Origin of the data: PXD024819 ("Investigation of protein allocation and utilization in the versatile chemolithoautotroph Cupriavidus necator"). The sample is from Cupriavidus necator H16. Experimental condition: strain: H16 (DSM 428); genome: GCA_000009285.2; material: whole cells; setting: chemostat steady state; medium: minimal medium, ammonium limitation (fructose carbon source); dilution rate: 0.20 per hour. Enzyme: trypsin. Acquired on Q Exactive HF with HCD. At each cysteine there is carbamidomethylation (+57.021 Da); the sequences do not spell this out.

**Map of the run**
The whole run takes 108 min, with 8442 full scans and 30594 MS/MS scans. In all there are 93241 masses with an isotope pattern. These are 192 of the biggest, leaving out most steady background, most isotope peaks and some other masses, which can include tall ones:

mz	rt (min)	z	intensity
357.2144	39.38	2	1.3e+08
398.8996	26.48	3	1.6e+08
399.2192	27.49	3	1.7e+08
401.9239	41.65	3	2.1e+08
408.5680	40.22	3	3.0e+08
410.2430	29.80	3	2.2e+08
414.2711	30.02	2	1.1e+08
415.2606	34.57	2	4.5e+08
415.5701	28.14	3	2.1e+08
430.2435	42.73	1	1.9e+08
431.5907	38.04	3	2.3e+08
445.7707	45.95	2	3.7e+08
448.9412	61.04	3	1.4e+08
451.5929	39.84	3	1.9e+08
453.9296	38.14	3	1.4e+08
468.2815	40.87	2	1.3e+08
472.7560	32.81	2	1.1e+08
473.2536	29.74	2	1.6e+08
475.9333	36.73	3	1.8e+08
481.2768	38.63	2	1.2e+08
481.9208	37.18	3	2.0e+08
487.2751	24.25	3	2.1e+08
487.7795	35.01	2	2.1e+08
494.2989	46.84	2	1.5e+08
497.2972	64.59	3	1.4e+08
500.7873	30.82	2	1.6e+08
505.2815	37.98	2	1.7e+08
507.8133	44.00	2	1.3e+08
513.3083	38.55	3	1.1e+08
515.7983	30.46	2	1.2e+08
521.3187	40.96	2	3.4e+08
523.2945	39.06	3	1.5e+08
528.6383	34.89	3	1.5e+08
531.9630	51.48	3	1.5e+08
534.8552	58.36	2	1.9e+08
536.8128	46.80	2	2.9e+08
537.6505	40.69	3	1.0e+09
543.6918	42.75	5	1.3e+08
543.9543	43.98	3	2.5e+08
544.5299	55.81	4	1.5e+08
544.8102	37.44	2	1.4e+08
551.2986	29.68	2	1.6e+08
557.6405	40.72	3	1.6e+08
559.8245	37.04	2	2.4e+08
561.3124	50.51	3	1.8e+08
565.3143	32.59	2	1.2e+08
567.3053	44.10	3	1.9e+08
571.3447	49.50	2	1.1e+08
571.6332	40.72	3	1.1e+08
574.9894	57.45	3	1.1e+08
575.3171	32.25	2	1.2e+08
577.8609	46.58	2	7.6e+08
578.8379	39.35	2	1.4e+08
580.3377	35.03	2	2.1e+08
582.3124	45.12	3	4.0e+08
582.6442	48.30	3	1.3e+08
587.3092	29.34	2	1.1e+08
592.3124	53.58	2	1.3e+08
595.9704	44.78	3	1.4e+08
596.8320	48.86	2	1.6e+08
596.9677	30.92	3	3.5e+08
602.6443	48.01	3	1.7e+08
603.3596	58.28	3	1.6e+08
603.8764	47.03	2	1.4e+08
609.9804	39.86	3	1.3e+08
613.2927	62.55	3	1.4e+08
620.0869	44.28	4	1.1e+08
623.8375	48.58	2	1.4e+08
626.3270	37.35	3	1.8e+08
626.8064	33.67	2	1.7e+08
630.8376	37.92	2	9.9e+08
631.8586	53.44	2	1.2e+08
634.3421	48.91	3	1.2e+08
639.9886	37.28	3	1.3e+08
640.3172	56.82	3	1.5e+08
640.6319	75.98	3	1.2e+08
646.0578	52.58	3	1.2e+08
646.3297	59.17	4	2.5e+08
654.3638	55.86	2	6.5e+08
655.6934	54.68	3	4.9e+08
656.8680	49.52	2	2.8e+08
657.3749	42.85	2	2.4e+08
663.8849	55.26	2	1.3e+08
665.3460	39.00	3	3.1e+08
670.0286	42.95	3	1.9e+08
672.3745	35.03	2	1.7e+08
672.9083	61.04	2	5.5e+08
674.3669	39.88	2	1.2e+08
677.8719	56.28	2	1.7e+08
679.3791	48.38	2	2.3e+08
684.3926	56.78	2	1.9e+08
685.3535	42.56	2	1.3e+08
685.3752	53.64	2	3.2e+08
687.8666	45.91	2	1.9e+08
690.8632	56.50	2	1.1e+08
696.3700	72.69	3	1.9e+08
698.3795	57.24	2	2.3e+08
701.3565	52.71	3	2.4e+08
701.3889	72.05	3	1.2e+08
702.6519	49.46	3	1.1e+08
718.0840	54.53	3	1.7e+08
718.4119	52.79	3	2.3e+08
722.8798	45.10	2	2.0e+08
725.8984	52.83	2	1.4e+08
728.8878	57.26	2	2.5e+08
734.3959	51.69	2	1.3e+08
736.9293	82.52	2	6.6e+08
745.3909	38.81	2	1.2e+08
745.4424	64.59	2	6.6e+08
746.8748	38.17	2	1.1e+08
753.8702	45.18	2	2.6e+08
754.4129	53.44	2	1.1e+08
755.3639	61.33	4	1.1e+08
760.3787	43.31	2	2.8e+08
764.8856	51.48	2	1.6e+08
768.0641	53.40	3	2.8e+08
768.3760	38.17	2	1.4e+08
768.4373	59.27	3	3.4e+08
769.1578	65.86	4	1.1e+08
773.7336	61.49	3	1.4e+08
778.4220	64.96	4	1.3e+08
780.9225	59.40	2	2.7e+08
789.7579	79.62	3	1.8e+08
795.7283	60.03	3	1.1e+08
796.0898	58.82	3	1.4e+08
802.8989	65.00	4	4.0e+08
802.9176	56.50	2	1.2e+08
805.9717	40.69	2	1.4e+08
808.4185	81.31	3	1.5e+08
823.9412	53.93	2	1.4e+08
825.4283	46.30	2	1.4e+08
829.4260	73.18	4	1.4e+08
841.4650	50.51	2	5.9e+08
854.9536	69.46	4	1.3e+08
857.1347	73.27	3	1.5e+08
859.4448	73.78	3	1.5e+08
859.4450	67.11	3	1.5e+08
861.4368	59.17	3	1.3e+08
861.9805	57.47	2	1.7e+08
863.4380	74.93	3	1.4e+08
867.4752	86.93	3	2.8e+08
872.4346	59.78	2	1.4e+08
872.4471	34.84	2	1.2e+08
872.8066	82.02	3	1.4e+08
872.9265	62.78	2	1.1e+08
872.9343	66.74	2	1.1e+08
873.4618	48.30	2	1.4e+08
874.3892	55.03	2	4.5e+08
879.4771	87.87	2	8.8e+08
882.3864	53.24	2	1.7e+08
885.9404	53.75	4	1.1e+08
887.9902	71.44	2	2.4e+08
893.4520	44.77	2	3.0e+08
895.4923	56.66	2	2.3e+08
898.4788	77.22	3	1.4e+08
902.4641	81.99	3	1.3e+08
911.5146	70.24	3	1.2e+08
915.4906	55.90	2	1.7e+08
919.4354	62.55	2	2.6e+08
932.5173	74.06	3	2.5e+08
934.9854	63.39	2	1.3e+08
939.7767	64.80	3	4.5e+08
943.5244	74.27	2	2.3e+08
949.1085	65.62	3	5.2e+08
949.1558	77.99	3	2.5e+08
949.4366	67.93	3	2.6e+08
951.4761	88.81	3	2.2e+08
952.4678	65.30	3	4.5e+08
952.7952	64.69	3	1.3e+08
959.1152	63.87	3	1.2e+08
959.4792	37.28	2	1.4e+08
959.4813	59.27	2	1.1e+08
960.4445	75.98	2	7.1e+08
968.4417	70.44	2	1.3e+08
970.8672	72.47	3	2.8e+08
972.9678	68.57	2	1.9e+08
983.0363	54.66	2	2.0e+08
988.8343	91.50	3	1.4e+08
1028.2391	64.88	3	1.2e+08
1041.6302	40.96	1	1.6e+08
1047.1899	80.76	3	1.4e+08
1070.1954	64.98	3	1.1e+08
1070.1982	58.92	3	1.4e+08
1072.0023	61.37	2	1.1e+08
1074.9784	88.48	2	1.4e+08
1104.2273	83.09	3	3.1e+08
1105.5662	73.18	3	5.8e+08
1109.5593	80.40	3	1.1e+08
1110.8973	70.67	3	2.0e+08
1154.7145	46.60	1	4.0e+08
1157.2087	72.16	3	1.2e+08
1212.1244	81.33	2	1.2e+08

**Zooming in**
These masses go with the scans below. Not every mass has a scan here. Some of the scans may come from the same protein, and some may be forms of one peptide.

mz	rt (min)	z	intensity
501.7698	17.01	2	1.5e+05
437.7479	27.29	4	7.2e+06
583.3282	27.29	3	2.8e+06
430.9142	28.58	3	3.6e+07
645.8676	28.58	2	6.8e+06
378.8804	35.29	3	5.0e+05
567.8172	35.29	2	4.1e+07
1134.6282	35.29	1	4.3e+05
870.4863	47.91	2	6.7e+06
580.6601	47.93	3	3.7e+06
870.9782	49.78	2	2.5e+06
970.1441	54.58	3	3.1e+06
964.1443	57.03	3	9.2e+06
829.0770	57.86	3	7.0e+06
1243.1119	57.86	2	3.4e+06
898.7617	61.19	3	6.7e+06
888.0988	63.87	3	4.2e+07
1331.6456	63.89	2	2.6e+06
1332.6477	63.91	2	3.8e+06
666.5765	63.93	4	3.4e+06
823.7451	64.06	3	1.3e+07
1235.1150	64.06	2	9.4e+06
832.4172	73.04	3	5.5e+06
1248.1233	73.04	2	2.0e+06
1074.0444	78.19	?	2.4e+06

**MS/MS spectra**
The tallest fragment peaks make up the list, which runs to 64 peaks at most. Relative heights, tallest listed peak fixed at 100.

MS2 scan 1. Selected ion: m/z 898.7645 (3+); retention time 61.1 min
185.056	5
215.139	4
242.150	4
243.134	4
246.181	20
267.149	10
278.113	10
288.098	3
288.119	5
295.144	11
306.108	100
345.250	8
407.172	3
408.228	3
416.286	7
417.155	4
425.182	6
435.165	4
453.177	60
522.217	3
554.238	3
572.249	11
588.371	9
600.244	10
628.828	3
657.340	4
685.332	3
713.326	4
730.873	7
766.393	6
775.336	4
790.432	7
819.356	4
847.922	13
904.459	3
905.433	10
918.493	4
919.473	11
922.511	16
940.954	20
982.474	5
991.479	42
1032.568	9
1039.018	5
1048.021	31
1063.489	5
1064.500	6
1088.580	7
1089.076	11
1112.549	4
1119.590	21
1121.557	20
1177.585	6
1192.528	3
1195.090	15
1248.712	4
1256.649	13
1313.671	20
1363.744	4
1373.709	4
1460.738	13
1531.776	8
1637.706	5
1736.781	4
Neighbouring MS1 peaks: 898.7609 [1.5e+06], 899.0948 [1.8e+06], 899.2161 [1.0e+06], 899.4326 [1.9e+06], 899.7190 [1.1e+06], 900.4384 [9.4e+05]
Peak annotations: 246.181 -> y2, 345.250 -> y3, 416.286 -> y4, 588.371 -> y6, 790.432 -> y8, 919.473 -> y9, 1119.590 -> y11, 1256.649 -> y12, 628.828 -> y12 2+, 1313.671 -> y13, 657.340 -> y13 2+, 1460.738 -> y14, 730.873 -> y14 2+, 1531.776 -> y15, 766.393 -> y15 2+, 847.922 -> y16 2+, 905.433 -> y17 2+, 940.954 -> y18 2+, 991.479 -> y19 2+, 1048.021 -> y20 2+, 1121.557 -> y21 2+, 1195.090 -> y22 2+, 306.108 -> b2, 453.177 -> b3, 600.244 -> b4, 713.326 -> b5, 982.474 -> y19-H2O 2+, 1039.018 -> y20-H2O 2+, 1112.549 -> y21-H2O 2+, 288.098 -> b2-H2O, 435.165 -> b3-H2O, 278.113 -> a2, 425.182 -> a3, 572.249 -> a4, 685.332 -> a5, 215.139 -> internal LT, 242.150 -> internal AAV, 243.134 -> internal LE, 267.149 -> internal FF-CO, 288.119 -> internal TAD, 295.144 -> internal FF, 408.228 -> internal FFL
Peptide matches:
1. SW[+31.9898]FFLTADYAFGHSLESDTAAVVK 90%
From: ABC transporter substrate-binding protein (H16_A3660, Q0K5K4)

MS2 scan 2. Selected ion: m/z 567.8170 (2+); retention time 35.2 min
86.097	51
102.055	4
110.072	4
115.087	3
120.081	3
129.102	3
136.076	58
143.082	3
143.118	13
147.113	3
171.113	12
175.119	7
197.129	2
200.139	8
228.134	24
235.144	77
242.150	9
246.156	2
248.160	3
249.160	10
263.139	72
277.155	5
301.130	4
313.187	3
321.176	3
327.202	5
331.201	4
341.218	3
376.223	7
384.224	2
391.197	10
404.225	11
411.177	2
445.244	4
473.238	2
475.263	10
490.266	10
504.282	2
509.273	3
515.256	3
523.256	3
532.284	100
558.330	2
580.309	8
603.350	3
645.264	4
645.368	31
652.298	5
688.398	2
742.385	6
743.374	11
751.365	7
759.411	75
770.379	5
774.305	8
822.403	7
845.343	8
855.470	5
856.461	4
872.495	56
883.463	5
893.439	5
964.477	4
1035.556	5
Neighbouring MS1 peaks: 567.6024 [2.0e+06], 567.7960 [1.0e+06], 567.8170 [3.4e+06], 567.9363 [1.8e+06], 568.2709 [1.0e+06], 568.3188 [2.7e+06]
Peak annotations: 175.119 -> y1, 246.156 -> y2, 404.225 -> y4, 475.263 -> y5, 532.284 -> y6, 645.368 -> y7, 759.411 -> y8, 872.495 -> y9, 1035.556 -> y10, 263.139 -> b2, 376.223 -> b3, 490.266 -> b4, 603.350 -> b5, 515.256 -> y6-NH3, 742.385 -> y8-NH3, 855.470 -> y9-NH3, 509.273 -> y10-H2O 2+, 473.238 -> b4-NH3, 235.144 -> a2, 143.118 -> internal IG-CO, 171.113 -> internal IG, 200.139 -> internal IN-CO, 228.134 -> internal IN, 242.150 -> internal IGA, 249.160 -> internal YI-CO, 277.155 -> internal YI, 341.218 -> internal INI, 391.197 -> internal YIN, 504.282 -> internal YINI, 86.097 -> imm L/I, 136.076 -> imm Y
Peptide matches:
1. VYINIGAGTAR 99%
From: ABC transporter substrate-binding protein (H16_A3660, Q0K5K4)
Probably co-isolated: HYQTDEALYANFTK [z=3] - 147.113 -> y1, 248.160 -> y2, 301.130 -> b2, 580.309 -> y5, 645.264 -> b5, 743.374 -> y6, 774.305 -> b6, 845.343 -> b7, 856.461 -> y7

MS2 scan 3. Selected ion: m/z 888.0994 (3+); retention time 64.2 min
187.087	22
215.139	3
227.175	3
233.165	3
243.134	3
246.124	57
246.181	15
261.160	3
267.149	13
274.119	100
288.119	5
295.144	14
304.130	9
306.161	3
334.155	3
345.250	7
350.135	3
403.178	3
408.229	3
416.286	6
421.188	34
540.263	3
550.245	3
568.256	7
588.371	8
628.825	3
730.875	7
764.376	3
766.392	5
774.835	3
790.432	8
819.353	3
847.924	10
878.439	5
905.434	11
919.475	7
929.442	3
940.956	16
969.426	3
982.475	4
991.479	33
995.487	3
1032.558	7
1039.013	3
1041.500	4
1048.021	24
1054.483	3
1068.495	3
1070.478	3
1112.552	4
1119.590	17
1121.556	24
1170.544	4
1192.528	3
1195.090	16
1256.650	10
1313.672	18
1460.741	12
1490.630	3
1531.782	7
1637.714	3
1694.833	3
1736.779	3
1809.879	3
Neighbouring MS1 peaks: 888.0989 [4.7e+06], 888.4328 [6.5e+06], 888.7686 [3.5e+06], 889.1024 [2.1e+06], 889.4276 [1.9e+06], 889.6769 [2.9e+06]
Relative to scan 1, this peptide measures about 32.00 Da lighter. Shared peaks include scan 1's y15 2+, y16 2+, y17 2+, y18 2+, y19 2+, y20 2+, y21 2+ and y22 2+. Moved by the same mass: that scan's b2 to 274.119, b3 to 421.188, b4 to 568.256.
Peak annotations: 246.181 -> y2, 345.250 -> y3, 416.286 -> y4, 588.371 -> y6, 790.432 -> y8, 919.475 -> y9, 1032.558 -> y10, 1119.590 -> y11, 1256.650 -> y12, 628.825 -> y12 2+, 1313.672 -> y13, 1460.741 -> y14, 730.875 -> y14 2+, 1531.782 -> y15, 766.392 -> y15 2+, 1694.833 -> y16, 847.924 -> y16 2+, 1809.879 -> y17, 905.434 -> y17 2+, 940.956 -> y18 2+, 991.479 -> y19 2+, 1048.021 -> y20 2+, 1121.556 -> y21 2+, 1195.090 -> y22 2+, 274.119 -> b2, 421.188 -> b3, 568.256 -> b4, 982.475 -> y19-H2O 2+, 1039.013 -> y20-H2O 2+, 1112.552 -> y21-H2O 2+, 403.178 -> b3-H2O, 550.245 -> b4-H2O, 764.376 -> b6-H2O, 246.124 -> a2, 540.263 -> a4, 215.139 -> internal LT, 233.165 -> internal FL-CO, 243.134 -> internal LE, 261.160 -> internal FL, 267.149 -> internal FF-CO, 288.119 -> internal TAD, 295.144 -> internal FF, 306.161 -> internal WF-CO, 334.155 -> internal WF, 350.135 -> internal ADY, 408.229 -> internal FFL
Peptide matches:
1. SWFFLTADYAFGHSLESDTAAVVK 99%
From: ABC transporter substrate-binding protein (H16_A3660, Q0K5K4)

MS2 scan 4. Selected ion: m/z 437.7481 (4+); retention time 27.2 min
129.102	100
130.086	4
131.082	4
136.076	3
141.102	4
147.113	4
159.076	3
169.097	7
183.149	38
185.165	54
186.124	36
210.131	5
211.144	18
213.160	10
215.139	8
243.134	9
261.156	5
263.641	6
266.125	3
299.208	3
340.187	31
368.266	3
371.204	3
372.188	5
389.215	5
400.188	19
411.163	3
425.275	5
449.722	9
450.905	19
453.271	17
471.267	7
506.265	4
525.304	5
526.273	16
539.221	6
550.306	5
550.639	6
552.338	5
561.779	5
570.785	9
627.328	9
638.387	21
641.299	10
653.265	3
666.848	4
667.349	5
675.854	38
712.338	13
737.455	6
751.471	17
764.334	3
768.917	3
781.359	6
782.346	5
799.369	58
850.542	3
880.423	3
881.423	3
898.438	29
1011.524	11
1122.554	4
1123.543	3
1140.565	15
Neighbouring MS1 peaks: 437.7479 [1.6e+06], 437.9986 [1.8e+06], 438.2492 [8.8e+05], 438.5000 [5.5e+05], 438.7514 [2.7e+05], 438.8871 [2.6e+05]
Peak annotations: 147.113 -> y1, 261.156 -> y2, 131.082 -> y2 2+, 389.215 -> y3, 526.273 -> y4, 263.641 -> y4 2+, 641.299 -> y5, 712.338 -> y6, 799.369 -> y7, 400.188 -> y7 2+, 898.438 -> y8, 449.722 -> y8 2+, 1011.524 -> y9, 506.265 -> y9 2+, 1140.565 -> y10, 570.785 -> y10 2+, 627.328 -> y11 2+, 675.854 -> y12 2+, 450.905 -> y12 3+, 550.306 -> y15 3+, 213.160 -> b2, 737.455 -> b7, 850.542 -> b8, 129.102 -> y1-H2O, 130.086 -> y1-NH3, 371.204 -> y3-H2O, 372.188 -> y3-NH3, 781.359 -> y7-H2O, 782.346 -> y7-NH3, 880.423 -> y8-H2O, 1122.554 -> y10-H2O, 1123.543 -> y10-NH3, 561.779 -> y10-H2O 2+, 666.848 -> y12-H2O 2+, 185.165 -> a2, 159.076 -> internal SA, 183.149 -> internal PI-CO, 186.124 -> internal GK, 211.144 -> internal PI, 215.139 -> internal IE-CO, 243.134 -> internal IE, 266.125 -> internal HQ, 299.208 -> internal LGK, 340.187 -> internal PIE, 411.163 -> internal SADH, 453.271 -> internal PIEI, 552.338 -> internal PIEIV, 550.639 -> y15 3+ 13C, 667.349 -> y12-H2O 2+ 13C, 881.423 -> y8-H2O 13C
Peptide matches:
1. VLGKPIEIVSADHQNK 99%
From: ABC transporter substrate-binding protein (H16_A3660, Q0K5K4)

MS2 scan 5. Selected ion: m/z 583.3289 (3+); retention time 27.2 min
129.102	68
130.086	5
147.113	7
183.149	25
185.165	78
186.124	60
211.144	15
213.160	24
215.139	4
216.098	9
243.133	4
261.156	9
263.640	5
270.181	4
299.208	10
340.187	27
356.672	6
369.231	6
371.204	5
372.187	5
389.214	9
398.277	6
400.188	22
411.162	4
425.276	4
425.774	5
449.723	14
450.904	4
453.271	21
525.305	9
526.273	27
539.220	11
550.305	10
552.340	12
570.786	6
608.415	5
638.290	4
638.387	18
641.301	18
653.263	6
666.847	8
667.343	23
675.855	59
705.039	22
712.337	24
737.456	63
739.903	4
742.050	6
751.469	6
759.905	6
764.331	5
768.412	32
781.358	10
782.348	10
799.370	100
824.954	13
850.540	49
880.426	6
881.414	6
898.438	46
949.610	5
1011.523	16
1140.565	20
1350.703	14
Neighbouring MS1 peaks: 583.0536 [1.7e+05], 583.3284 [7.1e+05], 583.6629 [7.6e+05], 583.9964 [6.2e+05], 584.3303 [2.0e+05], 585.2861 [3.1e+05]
Same neutral mass as scan 4, at another charge and at about the same time. Recurring here: that scan's y7 2+, y8, y8 2+, y9, y10, y10 2+, y12 2+ and y15 3+.
Peak annotations: 147.113 -> y1, 261.156 -> y2, 389.214 -> y3, 526.273 -> y4, 263.640 -> y4 2+, 641.301 -> y5, 712.337 -> y6, 356.672 -> y6 2+, 799.370 -> y7, 400.188 -> y7 2+, 898.438 -> y8, 449.723 -> y8 2+, 1011.523 -> y9, 1140.565 -> y10, 570.786 -> y10 2+, 1350.703 -> y12, 675.855 -> y12 2+, 739.903 -> y13 2+, 768.412 -> y14 2+, 824.954 -> y15 2+, 550.305 -> y15 3+, 213.160 -> b2, 270.181 -> b3, 398.277 -> b4, 608.415 -> b6, 737.456 -> b7, 369.231 -> b7 2+, 850.540 -> b8, 425.774 -> b8 2+, 949.610 -> b9, 129.102 -> y1-H2O, 130.086 -> y1-NH3, 371.204 -> y3-H2O, 372.187 -> y3-NH3, 781.358 -> y7-H2O, 782.348 -> y7-NH3, 880.426 -> y8-H2O, 881.414 -> y8-NH3, 666.847 -> y12-H2O 2+, 667.343 -> y12-NH3 2+, 759.905 -> y14-NH3 2+, 185.165 -> a2, 183.149 -> internal PI-CO, 186.124 -> internal GK, 211.144 -> internal PI, 215.139 -> internal IE-CO, 243.133 -> internal IE, 299.208 -> internal LGK, 340.187 -> internal PIE, 411.162 -> internal SADH, 453.271 -> internal PIEI, 552.340 -> internal PIEIV
Peptide matches:
1. VLGKPIEIVSADHQNK 99%
From: ABC transporter substrate-binding protein (H16_A3660, Q0K5K4)

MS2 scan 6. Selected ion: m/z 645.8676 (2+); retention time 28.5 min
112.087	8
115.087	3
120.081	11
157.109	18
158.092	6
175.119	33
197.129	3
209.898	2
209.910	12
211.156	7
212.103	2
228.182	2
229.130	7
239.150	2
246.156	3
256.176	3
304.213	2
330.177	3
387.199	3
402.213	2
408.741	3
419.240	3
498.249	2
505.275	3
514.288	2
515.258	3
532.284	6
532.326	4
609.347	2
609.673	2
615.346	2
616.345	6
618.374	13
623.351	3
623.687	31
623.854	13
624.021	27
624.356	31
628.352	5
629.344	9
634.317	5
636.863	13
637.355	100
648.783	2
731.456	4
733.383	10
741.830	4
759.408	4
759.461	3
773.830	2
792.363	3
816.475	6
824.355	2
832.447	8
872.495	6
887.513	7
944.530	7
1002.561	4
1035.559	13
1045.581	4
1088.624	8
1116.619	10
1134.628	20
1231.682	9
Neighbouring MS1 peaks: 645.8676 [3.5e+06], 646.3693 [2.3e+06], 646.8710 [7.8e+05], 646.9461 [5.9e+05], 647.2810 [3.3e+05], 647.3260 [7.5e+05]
Compared with scan 2, the neutral mass is about 156.10 Da heavier. Shared peaks include scan 2's y1, y2, y6, y8, y9 and y10. Shifted by that mass: that scan's b2 to 419.240 (b3 here), b3 to 532.326 (b4 here).
Peak annotations: 175.119 -> y1, 246.156 -> y2, 532.284 -> y6, 759.408 -> y8, 872.495 -> y9, 1035.559 -> y10, 1134.628 -> y11, 256.176 -> b2, 419.240 -> b3, 532.326 -> b4, 816.475 -> b7, 408.741 -> b7 2+, 887.513 -> b8, 944.530 -> b9, 1045.581 -> b10, 1116.619 -> b11, 157.109 -> y1-H2O, 158.092 -> y1-NH3, 229.130 -> y2-NH3, 330.177 -> y3-NH3, 387.199 -> y4-NH3, 515.258 -> y6-NH3, 239.150 -> b2-NH3, 402.213 -> b3-NH3, 628.352 -> b5-H2O, 629.344 -> b5-NH3, 514.288 -> b10-H2O 2+, 228.182 -> a2, 1088.624 -> a11, 636.863 -> precursor-H2O 2+, 637.355 -> precursor-NH3 2+, 112.087 -> imm R-NH3
Peptide matches:
1. RVYINIGAGTAR 99%
From: ABC transporter substrate-binding protein (H16_A3660, Q0K5K4)

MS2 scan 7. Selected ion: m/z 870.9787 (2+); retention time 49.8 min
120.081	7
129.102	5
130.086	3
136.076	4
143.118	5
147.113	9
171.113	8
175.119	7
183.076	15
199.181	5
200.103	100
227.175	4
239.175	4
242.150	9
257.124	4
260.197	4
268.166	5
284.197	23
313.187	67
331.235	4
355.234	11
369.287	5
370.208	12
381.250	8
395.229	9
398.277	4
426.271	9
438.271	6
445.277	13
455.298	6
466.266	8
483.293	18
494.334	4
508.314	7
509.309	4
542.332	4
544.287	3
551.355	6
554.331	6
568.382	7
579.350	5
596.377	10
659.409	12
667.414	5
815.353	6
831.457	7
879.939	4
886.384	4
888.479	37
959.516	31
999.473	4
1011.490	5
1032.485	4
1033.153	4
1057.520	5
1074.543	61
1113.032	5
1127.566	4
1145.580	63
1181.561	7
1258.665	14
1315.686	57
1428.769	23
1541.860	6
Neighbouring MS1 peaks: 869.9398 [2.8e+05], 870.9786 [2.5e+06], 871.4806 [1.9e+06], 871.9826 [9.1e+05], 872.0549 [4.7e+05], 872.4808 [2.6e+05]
Peak annotations: 147.113 -> y1, 260.197 -> y2, 331.235 -> y3, 445.277 -> y4, 659.409 -> y6, 831.457 -> y8, 888.479 -> y9, 959.516 -> y10, 1074.543 -> y11, 1145.580 -> y12, 1258.665 -> y13, 1315.686 -> y14, 1428.769 -> y15, 1541.860 -> y16, 200.103 -> b2, 313.187 -> b3, 426.271 -> b4, 483.293 -> b5, 596.377 -> b6, 667.414 -> b7, 129.102 -> y1-H2O, 130.086 -> y1-NH3, 1057.520 -> y11-NH3, 1127.566 -> y12-H2O, 183.076 -> b2-NH3, 466.266 -> b5-NH3, 579.350 -> b6-NH3, 398.277 -> a4, 455.298 -> a5, 568.382 -> a6, 143.118 -> internal LG-CO, 171.113 -> internal LG, 199.181 -> internal IL-CO, 227.175 -> internal IL, 242.150 -> internal QI, 284.197 -> internal ILG, 355.234 -> internal QIL
Peptide matches:
1. AQILGLAN[+0.9840]AGGDTINAIK 99%
From: ABC transporter substrate-binding protein (H16_A3660, Q0K5K4)

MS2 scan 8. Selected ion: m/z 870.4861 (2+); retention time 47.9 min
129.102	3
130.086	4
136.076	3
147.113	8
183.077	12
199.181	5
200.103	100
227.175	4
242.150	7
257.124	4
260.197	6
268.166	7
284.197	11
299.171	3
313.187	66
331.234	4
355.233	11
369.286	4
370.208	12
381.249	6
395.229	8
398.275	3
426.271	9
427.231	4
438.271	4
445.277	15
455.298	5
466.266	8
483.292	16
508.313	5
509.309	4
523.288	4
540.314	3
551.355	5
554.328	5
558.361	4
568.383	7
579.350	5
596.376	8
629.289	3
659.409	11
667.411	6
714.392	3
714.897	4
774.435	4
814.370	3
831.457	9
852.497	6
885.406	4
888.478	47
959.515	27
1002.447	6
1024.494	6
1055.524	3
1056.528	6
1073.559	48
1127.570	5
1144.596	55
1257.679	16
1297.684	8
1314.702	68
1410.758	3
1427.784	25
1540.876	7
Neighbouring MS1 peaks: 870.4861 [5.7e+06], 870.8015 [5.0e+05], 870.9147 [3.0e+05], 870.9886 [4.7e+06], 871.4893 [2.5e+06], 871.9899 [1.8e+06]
Against scan 7, the neutral mass is about 0.99 Da lighter. The peaks in common include that scan's y1, y2, y3, y4, y6, y8, y9 and y10. Shifted by that mass: scan 7's y11 to 1073.559, y12 to 1144.596, y13 to 1257.679, y14 to 1314.702, y15 to 1427.784.
Peak annotations: 147.113 -> y1, 260.197 -> y2, 331.234 -> y3, 445.277 -> y4, 558.361 -> y5, 659.409 -> y6, 774.435 -> y7, 831.457 -> y8, 888.478 -> y9, 959.515 -> y10, 1073.559 -> y11, 1144.596 -> y12, 1257.679 -> y13, 1314.702 -> y14, 1427.784 -> y15, 714.392 -> y15 2+, 1540.876 -> y16, 200.103 -> b2, 313.187 -> b3, 426.271 -> b4, 483.292 -> b5, 596.376 -> b6, 667.411 -> b7, 852.497 -> b9, 129.102 -> y1-H2O, 130.086 -> y1-NH3, 1056.528 -> y11-NH3, 1127.570 -> y12-NH3, 1297.684 -> y14-NH3, 1410.758 -> y15-NH3, 183.077 -> b2-NH3, 466.266 -> b5-NH3, 579.350 -> b6-NH3, 398.275 -> a4, 455.298 -> a5, 568.383 -> a6, 199.181 -> internal IL-CO, 227.175 -> internal IL, 242.150 -> internal QI, 257.124 -> internal ANA, 284.197 -> internal ILG, 299.171 -> internal LAN, 355.233 -> internal QIL, 370.208 -> internal LANA, 714.897 -> y15 2+ 13C
Peptide matches:
1. AQILGLANAGGDTINAIK 99%
From: ABC transporter substrate-binding protein (H16_A3660, Q0K5K4)

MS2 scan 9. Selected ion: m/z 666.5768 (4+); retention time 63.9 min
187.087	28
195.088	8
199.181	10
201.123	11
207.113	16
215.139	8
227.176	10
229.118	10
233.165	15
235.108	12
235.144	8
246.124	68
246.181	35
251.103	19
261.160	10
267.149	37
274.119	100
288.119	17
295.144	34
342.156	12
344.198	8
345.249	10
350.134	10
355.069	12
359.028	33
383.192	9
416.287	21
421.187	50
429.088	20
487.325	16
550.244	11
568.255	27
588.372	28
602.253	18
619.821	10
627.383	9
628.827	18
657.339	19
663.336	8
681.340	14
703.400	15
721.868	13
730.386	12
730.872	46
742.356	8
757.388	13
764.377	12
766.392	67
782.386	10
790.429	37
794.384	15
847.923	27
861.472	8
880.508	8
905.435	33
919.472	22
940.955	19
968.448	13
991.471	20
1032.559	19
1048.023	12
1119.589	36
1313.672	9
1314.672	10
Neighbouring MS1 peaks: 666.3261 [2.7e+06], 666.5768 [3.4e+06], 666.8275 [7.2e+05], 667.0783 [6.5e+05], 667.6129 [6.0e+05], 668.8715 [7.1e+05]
Peak annotations: 246.181 -> y2, 345.249 -> y3, 416.287 -> y4, 487.325 -> y5, 588.372 -> y6, 703.400 -> y7, 790.429 -> y8, 919.472 -> y9, 1032.559 -> y10, 1119.589 -> y11, 628.827 -> y12 2+, 1313.672 -> y13, 657.339 -> y13 2+, 730.872 -> y14 2+, 766.392 -> y15 2+, 847.923 -> y16 2+, 905.435 -> y17 2+, 940.955 -> y18 2+, 991.471 -> y19 2+, 1048.023 -> y20 2+, 274.119 -> b2, 421.187 -> b3, 568.255 -> b4, 681.340 -> b5, 782.386 -> b6, 968.448 -> b8, 619.821 -> y12-H2O 2+, 721.868 -> y14-H2O 2+, 757.388 -> y15-H2O 2+, 550.244 -> b4-H2O, 764.377 -> b6-H2O, 246.124 -> a2, 195.088 -> internal GH, 201.123 -> internal SL, 207.113 -> internal YA-CO, 215.139 -> internal LT, 233.165 -> internal FL-CO, 235.108 -> internal YA, 261.160 -> internal FL, 267.149 -> internal FF-CO, 288.119 -> internal TAD, 295.144 -> internal FF, 342.156 -> internal FGH, 350.134 -> internal ADY, 1314.672 -> y13 13C
Peptide matches:
1. SWFFLTADYAFGHSLESDTAAVVK as its M+1 isotope 99%
From: ABC transporter substrate-binding protein (H16_A3660, Q0K5K4)

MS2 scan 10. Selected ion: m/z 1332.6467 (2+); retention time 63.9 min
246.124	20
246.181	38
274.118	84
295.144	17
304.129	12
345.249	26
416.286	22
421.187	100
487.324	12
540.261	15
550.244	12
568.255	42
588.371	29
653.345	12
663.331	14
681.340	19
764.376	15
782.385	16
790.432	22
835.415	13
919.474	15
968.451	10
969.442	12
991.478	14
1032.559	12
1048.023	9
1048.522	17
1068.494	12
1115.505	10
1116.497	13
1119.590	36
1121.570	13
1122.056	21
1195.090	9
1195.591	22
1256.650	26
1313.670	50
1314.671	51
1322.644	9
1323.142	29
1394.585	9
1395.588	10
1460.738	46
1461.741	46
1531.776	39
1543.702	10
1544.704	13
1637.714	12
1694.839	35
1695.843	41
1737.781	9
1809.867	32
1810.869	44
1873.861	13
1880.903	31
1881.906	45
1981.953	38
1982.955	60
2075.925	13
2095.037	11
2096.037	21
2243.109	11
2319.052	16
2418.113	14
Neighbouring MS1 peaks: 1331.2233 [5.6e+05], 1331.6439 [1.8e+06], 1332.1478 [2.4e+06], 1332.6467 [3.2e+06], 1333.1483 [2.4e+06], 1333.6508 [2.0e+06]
Peak annotations: 246.181 -> y2, 345.249 -> y3, 416.286 -> y4, 487.324 -> y5, 588.371 -> y6, 790.432 -> y8, 919.474 -> y9, 1032.559 -> y10, 1119.590 -> y11, 1256.650 -> y12, 1313.670 -> y13, 1460.738 -> y14, 1531.776 -> y15, 1694.839 -> y16, 1809.867 -> y17, 1880.903 -> y18, 1981.953 -> y19, 991.478 -> y19 2+, 2095.037 -> y20, 1048.023 -> y20 2+, 1195.090 -> y22 2+, 274.118 -> b2, 421.187 -> b3, 568.255 -> b4, 681.340 -> b5, 782.385 -> b6, 968.451 -> b8, 1543.702 -> b13, 550.244 -> b4-H2O, 663.331 -> b5-H2O, 764.376 -> b6-H2O, 835.415 -> b7-H2O, 246.124 -> a2, 540.261 -> a4, 653.345 -> a5, 1322.644 -> precursor-H2O 2+, 1323.142 -> precursor-NH3 2+, 295.144 -> internal FF, 1048.522 -> y20 2+ 13C, 1195.591 -> y22 2+ 13C, 1314.671 -> y13 13C, 1461.741 -> y14 13C, 1544.704 -> b13 13C, 1695.843 -> y16 13C, 1810.869 -> y17 13C, 1881.906 -> y18 13C, 1982.955 -> y19 13C, 2096.037 -> y20 13C
Peptide matches:
1. SWFFLTADYAFGHSLESDTAAVVK as its M+2 isotope 99%
From: ABC transporter substrate-binding protein (H16_A3660, Q0K5K4)

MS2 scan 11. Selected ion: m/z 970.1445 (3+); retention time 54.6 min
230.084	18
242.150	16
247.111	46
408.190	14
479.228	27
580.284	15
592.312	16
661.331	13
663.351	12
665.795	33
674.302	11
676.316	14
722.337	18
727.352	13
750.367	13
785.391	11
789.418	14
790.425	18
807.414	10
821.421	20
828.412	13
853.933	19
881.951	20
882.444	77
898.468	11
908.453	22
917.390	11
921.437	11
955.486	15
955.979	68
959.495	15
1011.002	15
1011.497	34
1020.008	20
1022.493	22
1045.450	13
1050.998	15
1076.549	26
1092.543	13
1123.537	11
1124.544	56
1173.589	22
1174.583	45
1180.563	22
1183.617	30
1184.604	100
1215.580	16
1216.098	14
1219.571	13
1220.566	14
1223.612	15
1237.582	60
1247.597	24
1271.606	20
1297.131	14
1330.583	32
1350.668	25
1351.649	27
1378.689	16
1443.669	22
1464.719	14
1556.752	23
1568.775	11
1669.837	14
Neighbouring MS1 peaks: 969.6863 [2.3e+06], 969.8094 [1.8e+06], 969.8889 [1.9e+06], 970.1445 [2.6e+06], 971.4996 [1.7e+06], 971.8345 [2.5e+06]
Peak annotations: 408.190 -> y3, 479.228 -> y4, 592.312 -> y5, 663.351 -> y6, 821.421 -> y8, 908.453 -> y9, 1022.493 -> y10, 1123.537 -> y11, 1180.563 -> y12, 1237.582 -> y13, 1350.668 -> y14, 674.302 -> b5, 917.390 -> b7, 1045.450 -> b8, 1330.583 -> b11, 665.795 -> b11 2+, 1443.669 -> b12, 722.337 -> b12 2+, 1556.752 -> b13, 1669.837 -> b14, 1173.589 -> y13-CH4SO, 1219.571 -> y13-H2O, 1220.566 -> y13-NH3, 1124.544 -> y11 13C, 1174.583 -> y13-CH4SO 13C
Peptide matches:
1. AREWMDQQGLDLLLGGTNSGTALAM[+15.9949]NK as its M+2 isotope 99%
From: ABC transporter substrate-binding protein (H16_A3660, Q0K5K4)

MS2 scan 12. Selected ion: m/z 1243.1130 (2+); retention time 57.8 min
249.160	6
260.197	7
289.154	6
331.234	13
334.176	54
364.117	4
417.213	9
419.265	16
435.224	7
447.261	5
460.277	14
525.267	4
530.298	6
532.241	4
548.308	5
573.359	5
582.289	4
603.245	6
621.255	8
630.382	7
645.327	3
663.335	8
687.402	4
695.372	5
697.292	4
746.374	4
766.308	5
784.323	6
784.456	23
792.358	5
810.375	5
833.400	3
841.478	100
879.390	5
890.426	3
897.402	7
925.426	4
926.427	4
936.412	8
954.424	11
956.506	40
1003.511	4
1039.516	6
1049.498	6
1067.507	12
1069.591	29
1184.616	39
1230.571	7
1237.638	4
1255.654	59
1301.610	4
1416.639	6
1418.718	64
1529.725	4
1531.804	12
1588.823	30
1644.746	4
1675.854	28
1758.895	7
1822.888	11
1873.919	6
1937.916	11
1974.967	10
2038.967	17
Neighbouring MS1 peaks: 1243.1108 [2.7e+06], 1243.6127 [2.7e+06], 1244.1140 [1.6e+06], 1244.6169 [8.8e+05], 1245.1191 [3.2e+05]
Peak annotations: 260.197 -> y2, 331.234 -> y3, 460.277 -> y4, 573.359 -> y5, 630.382 -> y6, 687.402 -> y7, 784.456 -> y8, 841.478 -> y9, 956.506 -> y10, 1069.591 -> y11, 1184.616 -> y12, 1255.654 -> y13, 1418.718 -> y14, 1531.804 -> y15, 1588.823 -> y16, 1675.854 -> y17, 1822.888 -> y18, 1937.916 -> y19, 2038.967 -> y20, 334.176 -> b3, 447.261 -> b4, 548.308 -> b5, 663.335 -> b6, 810.375 -> b7, 897.402 -> b8, 954.424 -> b9, 1067.507 -> b10, 1230.571 -> b11, 1301.610 -> b12, 1416.639 -> b13, 1529.725 -> b14, 1644.746 -> b15, 1237.638 -> y13-H2O, 1758.895 -> y18-CH4SO, 1873.919 -> y19-CH4SO, 1974.967 -> y20-CH4SO, 530.298 -> b5-H2O, 645.327 -> b6-H2O, 746.374 -> b7-CH4SO, 792.358 -> b7-H2O, 833.400 -> b8-CH4SO, 879.390 -> b8-H2O, 890.426 -> b9-CH4SO, 936.412 -> b9-H2O, 1003.511 -> b10-CH4SO, 1049.498 -> b10-H2O, 419.265 -> a4, 926.427 -> a9, 1039.516 -> a10, 364.117 -> internal TDM[+15.9949], 435.224 -> internal GYIT, 525.267 -> internal PGGLEA
Peptide matches:
1. IGYITDM[+15.9949]SGLYADIDGPGGLEAIK 99%
From: ABC transporter substrate-binding protein (H16_A3660, Q0K5K4)

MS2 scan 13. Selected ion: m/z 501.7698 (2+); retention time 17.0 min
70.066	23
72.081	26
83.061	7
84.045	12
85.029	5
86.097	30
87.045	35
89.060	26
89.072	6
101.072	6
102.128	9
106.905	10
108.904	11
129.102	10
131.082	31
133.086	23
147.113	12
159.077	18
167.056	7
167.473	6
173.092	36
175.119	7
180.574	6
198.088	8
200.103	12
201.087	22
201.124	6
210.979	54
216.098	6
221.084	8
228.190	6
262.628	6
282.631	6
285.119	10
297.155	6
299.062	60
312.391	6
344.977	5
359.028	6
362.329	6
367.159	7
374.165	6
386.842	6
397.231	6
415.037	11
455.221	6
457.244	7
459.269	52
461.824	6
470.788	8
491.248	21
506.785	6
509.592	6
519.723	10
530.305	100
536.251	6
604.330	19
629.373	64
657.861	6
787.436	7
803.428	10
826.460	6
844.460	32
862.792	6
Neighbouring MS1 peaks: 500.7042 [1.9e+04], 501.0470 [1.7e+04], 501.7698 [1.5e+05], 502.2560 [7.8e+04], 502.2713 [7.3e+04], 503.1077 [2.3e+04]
Peak annotations: 175.119 -> y1, 459.269 -> y4, 530.305 -> y5, 629.373 -> y6, 787.436 -> y8, 844.460 -> y9, 159.077 -> b2, 216.098 -> b3, 374.165 -> b5, 826.460 -> y9-H2O, 457.244 -> y10-H2O 2+, 198.088 -> b3-H2O, 455.221 -> b6-H2O, 131.082 -> a2, 72.081 -> imm V, 84.045 -> imm Q-NH3, 101.072 -> imm Q
Peptide matches:
1. ASGGTVAGQVR 99%
From: ABC transporter substrate-binding protein (H16_A3660, Q0K5K4)

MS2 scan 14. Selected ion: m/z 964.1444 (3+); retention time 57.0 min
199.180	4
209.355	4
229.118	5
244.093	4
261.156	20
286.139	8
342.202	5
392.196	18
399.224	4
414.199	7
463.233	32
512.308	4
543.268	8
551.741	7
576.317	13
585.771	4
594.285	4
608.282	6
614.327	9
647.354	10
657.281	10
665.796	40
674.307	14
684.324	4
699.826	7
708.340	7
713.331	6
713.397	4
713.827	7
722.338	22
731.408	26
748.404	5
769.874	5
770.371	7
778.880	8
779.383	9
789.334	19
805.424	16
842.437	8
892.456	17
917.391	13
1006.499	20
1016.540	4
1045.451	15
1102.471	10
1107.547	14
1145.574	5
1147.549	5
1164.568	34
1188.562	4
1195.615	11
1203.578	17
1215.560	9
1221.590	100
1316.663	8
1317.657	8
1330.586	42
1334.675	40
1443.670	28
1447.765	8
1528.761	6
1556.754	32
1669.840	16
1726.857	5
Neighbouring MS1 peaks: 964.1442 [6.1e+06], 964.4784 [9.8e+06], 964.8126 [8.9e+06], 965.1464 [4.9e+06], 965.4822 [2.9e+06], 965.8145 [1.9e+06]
Peak annotations: 261.156 -> y2, 392.196 -> y3, 463.233 -> y4, 576.317 -> y5, 647.354 -> y6, 748.404 -> y7, 805.424 -> y8, 892.456 -> y9, 1006.499 -> y10, 1107.547 -> y11, 1164.568 -> y12, 1221.590 -> y13, 1334.675 -> y14, 1447.765 -> y15, 543.268 -> b4, 674.307 -> b5, 789.334 -> b6, 917.391 -> b7, 1045.451 -> b8, 1102.471 -> b9, 551.741 -> b9 2+, 1215.560 -> b10, 608.282 -> b10 2+, 1330.586 -> b11, 665.796 -> b11 2+, 1443.670 -> b12, 722.338 -> b12 2+, 1556.754 -> b13, 778.880 -> b13 2+, 1669.840 -> b14, 1726.857 -> b15, 1147.549 -> y12-NH3, 1203.578 -> y13-H2O, 1316.663 -> y14-H2O, 1317.657 -> y14-NH3, 657.281 -> b5-NH3, 713.331 -> b12-H2O 2+, 713.827 -> b12-NH3 2+, 769.874 -> b13-H2O 2+, 770.371 -> b13-NH3 2+, 1528.761 -> a13, 229.118 -> internal LD, 244.093 -> internal DQ, 286.139 -> internal GLD, 342.202 -> internal LDL, 399.224 -> internal GLDL, 414.199 -> internal QGLD, 779.383 -> b13 2+ 13C
Peptide matches:
1. AREWMDQQGLDLLLGGTNSGTALAMNK 99%
From: ABC transporter substrate-binding protein (H16_A3660, Q0K5K4)

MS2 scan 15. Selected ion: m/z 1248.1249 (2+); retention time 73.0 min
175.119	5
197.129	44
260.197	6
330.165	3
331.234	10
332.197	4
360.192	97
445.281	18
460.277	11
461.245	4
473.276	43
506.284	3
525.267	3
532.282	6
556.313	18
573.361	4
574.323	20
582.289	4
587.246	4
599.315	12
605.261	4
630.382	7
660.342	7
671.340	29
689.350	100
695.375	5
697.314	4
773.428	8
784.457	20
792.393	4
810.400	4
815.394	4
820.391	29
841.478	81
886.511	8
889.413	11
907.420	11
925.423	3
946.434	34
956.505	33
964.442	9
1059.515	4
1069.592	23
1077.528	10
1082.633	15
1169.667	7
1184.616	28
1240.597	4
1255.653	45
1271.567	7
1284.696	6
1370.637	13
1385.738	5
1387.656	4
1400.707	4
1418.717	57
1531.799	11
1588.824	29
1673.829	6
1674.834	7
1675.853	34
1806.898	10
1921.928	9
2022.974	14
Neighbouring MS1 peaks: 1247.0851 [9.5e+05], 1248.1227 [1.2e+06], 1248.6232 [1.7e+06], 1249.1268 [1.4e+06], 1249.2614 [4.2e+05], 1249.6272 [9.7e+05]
Relative to scan 12, the neutral mass is about 10.02 Da heavier. The peaks in common include that scan's y10, y11, y12, y13, y14, y15, y16 and y17. Moved by the same mass: that scan's b7 to 820.391, b8 to 907.420, b9 to 964.442, b10 to 1077.528, b11 to 1240.597.
Peak annotations: 260.197 -> y2, 331.234 -> y3, 460.277 -> y4, 573.361 -> y5, 630.382 -> y6, 784.457 -> y8, 841.478 -> y9, 956.505 -> y10, 1069.592 -> y11, 1184.616 -> y12, 1255.653 -> y13, 1418.717 -> y14, 1531.799 -> y15, 1588.824 -> y16, 1675.853 -> y17, 1806.898 -> y18, 1921.928 -> y19, 2022.974 -> y20, 197.129 -> b2, 360.192 -> b3, 473.276 -> b4, 574.323 -> b5, 689.350 -> b6, 820.391 -> b7, 907.420 -> b8, 964.442 -> b9, 1077.528 -> b10, 1240.597 -> b11, 1400.707 -> y14-H2O, 556.313 -> b5-H2O, 671.340 -> b6-H2O, 889.413 -> b8-H2O, 946.434 -> b9-H2O, 1059.515 -> b10-H2O, 332.197 -> a3, 445.281 -> a4, 792.393 -> a7, 330.165 -> internal ITD, 525.267 -> internal PGGLEA
Peptide matches:
1. [+26.0157]-IGYITDMSGLYADIDGPGGLEAIK 90%
From: ABC transporter substrate-binding protein (H16_A3660, Q0K5K4)

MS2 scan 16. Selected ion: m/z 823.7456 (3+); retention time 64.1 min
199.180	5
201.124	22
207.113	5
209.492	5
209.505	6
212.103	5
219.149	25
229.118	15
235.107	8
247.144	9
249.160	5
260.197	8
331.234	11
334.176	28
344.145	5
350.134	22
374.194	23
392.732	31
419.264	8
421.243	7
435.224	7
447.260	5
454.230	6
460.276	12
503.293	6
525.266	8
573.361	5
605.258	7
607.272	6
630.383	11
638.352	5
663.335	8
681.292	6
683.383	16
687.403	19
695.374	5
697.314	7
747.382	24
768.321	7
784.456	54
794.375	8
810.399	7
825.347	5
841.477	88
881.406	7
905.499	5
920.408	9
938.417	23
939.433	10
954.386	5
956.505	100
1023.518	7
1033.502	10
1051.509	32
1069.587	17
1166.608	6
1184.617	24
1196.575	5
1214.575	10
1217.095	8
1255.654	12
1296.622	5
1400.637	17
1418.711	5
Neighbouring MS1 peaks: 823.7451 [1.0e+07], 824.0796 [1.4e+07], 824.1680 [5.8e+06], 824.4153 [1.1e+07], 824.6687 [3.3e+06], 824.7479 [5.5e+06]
Relative to scan 12, this peptide measures about 16.00 Da lighter. Shared peaks include scan 12's y7, y8, y9, y10, y11, y12, y13 and y14. Moved by the same mass: that scan's b7 to 794.375, b8 to 881.406, b10 to 1051.509, b11 to 1214.575, b13 to 1400.637.
Peak annotations: 260.197 -> y2, 331.234 -> y3, 460.276 -> y4, 573.361 -> y5, 630.383 -> y6, 687.403 -> y7, 784.456 -> y8, 392.732 -> y8 2+, 841.477 -> y9, 421.243 -> y9 2+, 956.505 -> y10, 1069.587 -> y11, 1184.617 -> y12, 1255.654 -> y13, 1418.711 -> y14, 334.176 -> b3, 447.260 -> b4, 663.335 -> b6, 794.375 -> b7, 881.406 -> b8, 1051.509 -> b10, 1214.575 -> b11, 1400.637 -> b13, 1166.608 -> y12-H2O, 1033.502 -> b10-H2O, 1196.575 -> b11-H2O, 419.264 -> a4, 1023.518 -> a10, 201.124 -> internal DI-CO, 207.113 -> internal YA-CO, 212.103 -> internal GPG, 229.118 -> internal DI, 235.107 -> internal YA, 344.145 -> internal DID, 350.134 -> internal YAD, 435.224 -> internal GYIT, 454.230 -> internal PGGLE, 525.266 -> internal PGGLEA
Peptide matches:
1. IGYITDMSGLYADIDGPGGLEAIK 99%
From: ABC transporter substrate-binding protein (H16_A3660, Q0K5K4)

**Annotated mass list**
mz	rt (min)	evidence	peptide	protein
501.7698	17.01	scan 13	ASGGTVAGQVR	ABC transporter substrate-binding protein (Q0K5K4)
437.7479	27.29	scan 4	VLGKPIEIVSADHQNK	ABC transporter substrate-binding protein (Q0K5K4)
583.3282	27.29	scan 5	VLGKPIEIVSADHQNK	ABC transporter substrate-binding protein (Q0K5K4)
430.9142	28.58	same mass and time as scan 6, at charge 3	RVYINIGAGTAR	ABC transporter substrate-binding protein (Q0K5K4)
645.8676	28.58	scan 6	RVYINIGAGTAR	ABC transporter substrate-binding protein (Q0K5K4)
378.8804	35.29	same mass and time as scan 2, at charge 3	VYINIGAGTAR	ABC transporter substrate-binding protein (Q0K5K4)
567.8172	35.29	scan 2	VYINIGAGTAR	ABC transporter substrate-binding protein (Q0K5K4)
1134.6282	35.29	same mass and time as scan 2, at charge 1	VYINIGAGTAR	ABC transporter substrate-binding protein (Q0K5K4)
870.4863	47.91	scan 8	AQILGLANAGGDTINAIK	ABC transporter substrate-binding protein (Q0K5K4)
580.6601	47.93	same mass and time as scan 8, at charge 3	AQILGLANAGGDTINAIK	ABC transporter substrate-binding protein (Q0K5K4)
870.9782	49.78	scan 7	AQILGLAN[+0.9840]AGGDTINAIK	ABC transporter substrate-binding protein (Q0K5K4)
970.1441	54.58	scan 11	AREWMDQQGLDLLLGGTNSGTALAM[+15.9949]NK as its M+2 isotope	ABC transporter substrate-binding protein (Q0K5K4)
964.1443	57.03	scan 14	AREWMDQQGLDLLLGGTNSGTALAMNK	ABC transporter substrate-binding protein (Q0K5K4)
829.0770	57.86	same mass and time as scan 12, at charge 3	IGYITDM[+15.9949]SGLYADIDGPGGLEAIK	ABC transporter substrate-binding protein (Q0K5K4)
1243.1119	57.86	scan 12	IGYITDM[+15.9949]SGLYADIDGPGGLEAIK	ABC transporter substrate-binding protein (Q0K5K4)
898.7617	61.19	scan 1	SW[+31.9898]FFLTADYAFGHSLESDTAAVVK	ABC transporter substrate-binding protein (Q0K5K4)
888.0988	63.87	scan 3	SWFFLTADYAFGHSLESDTAAVVK	ABC transporter substrate-binding protein (Q0K5K4)
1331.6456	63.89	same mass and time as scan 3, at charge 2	SWFFLTADYAFGHSLESDTAAVVK	ABC transporter substrate-binding protein (Q0K5K4)
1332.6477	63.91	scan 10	SWFFLTADYAFGHSLESDTAAVVK as its M+2 isotope	ABC transporter substrate-binding protein (Q0K5K4)
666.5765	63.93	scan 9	SWFFLTADYAFGHSLESDTAAVVK as its M+1 isotope	ABC transporter substrate-binding protein (Q0K5K4)
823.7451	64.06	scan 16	IGYITDMSGLYADIDGPGGLEAIK	ABC transporter substrate-binding protein (Q0K5K4)
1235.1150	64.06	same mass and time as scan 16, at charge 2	IGYITDMSGLYADIDGPGGLEAIK	ABC transporter substrate-binding protein (Q0K5K4)
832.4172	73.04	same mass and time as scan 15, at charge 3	[+26.0157]-IGYITDMSGLYADIDGPGGLEAIK	ABC transporter substrate-binding protein (Q0K5K4)
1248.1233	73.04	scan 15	[+26.0157]-IGYITDMSGLYADIDGPGGLEAIK	ABC transporter substrate-binding protein (Q0K5K4)
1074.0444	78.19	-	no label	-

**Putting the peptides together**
- Scans 1, 2, 3, 4, 5, 6, 7, 8, 9, 10, 11, 12, 13, 14, 15 and 16: 8 peptides of ABC transporter substrate-binding protein (H16_A3660, Q0K5K4). These scans cover residues 33-56, 66-81, 89-115, 122-133, 168-202 and 222-239 of its 402 residues.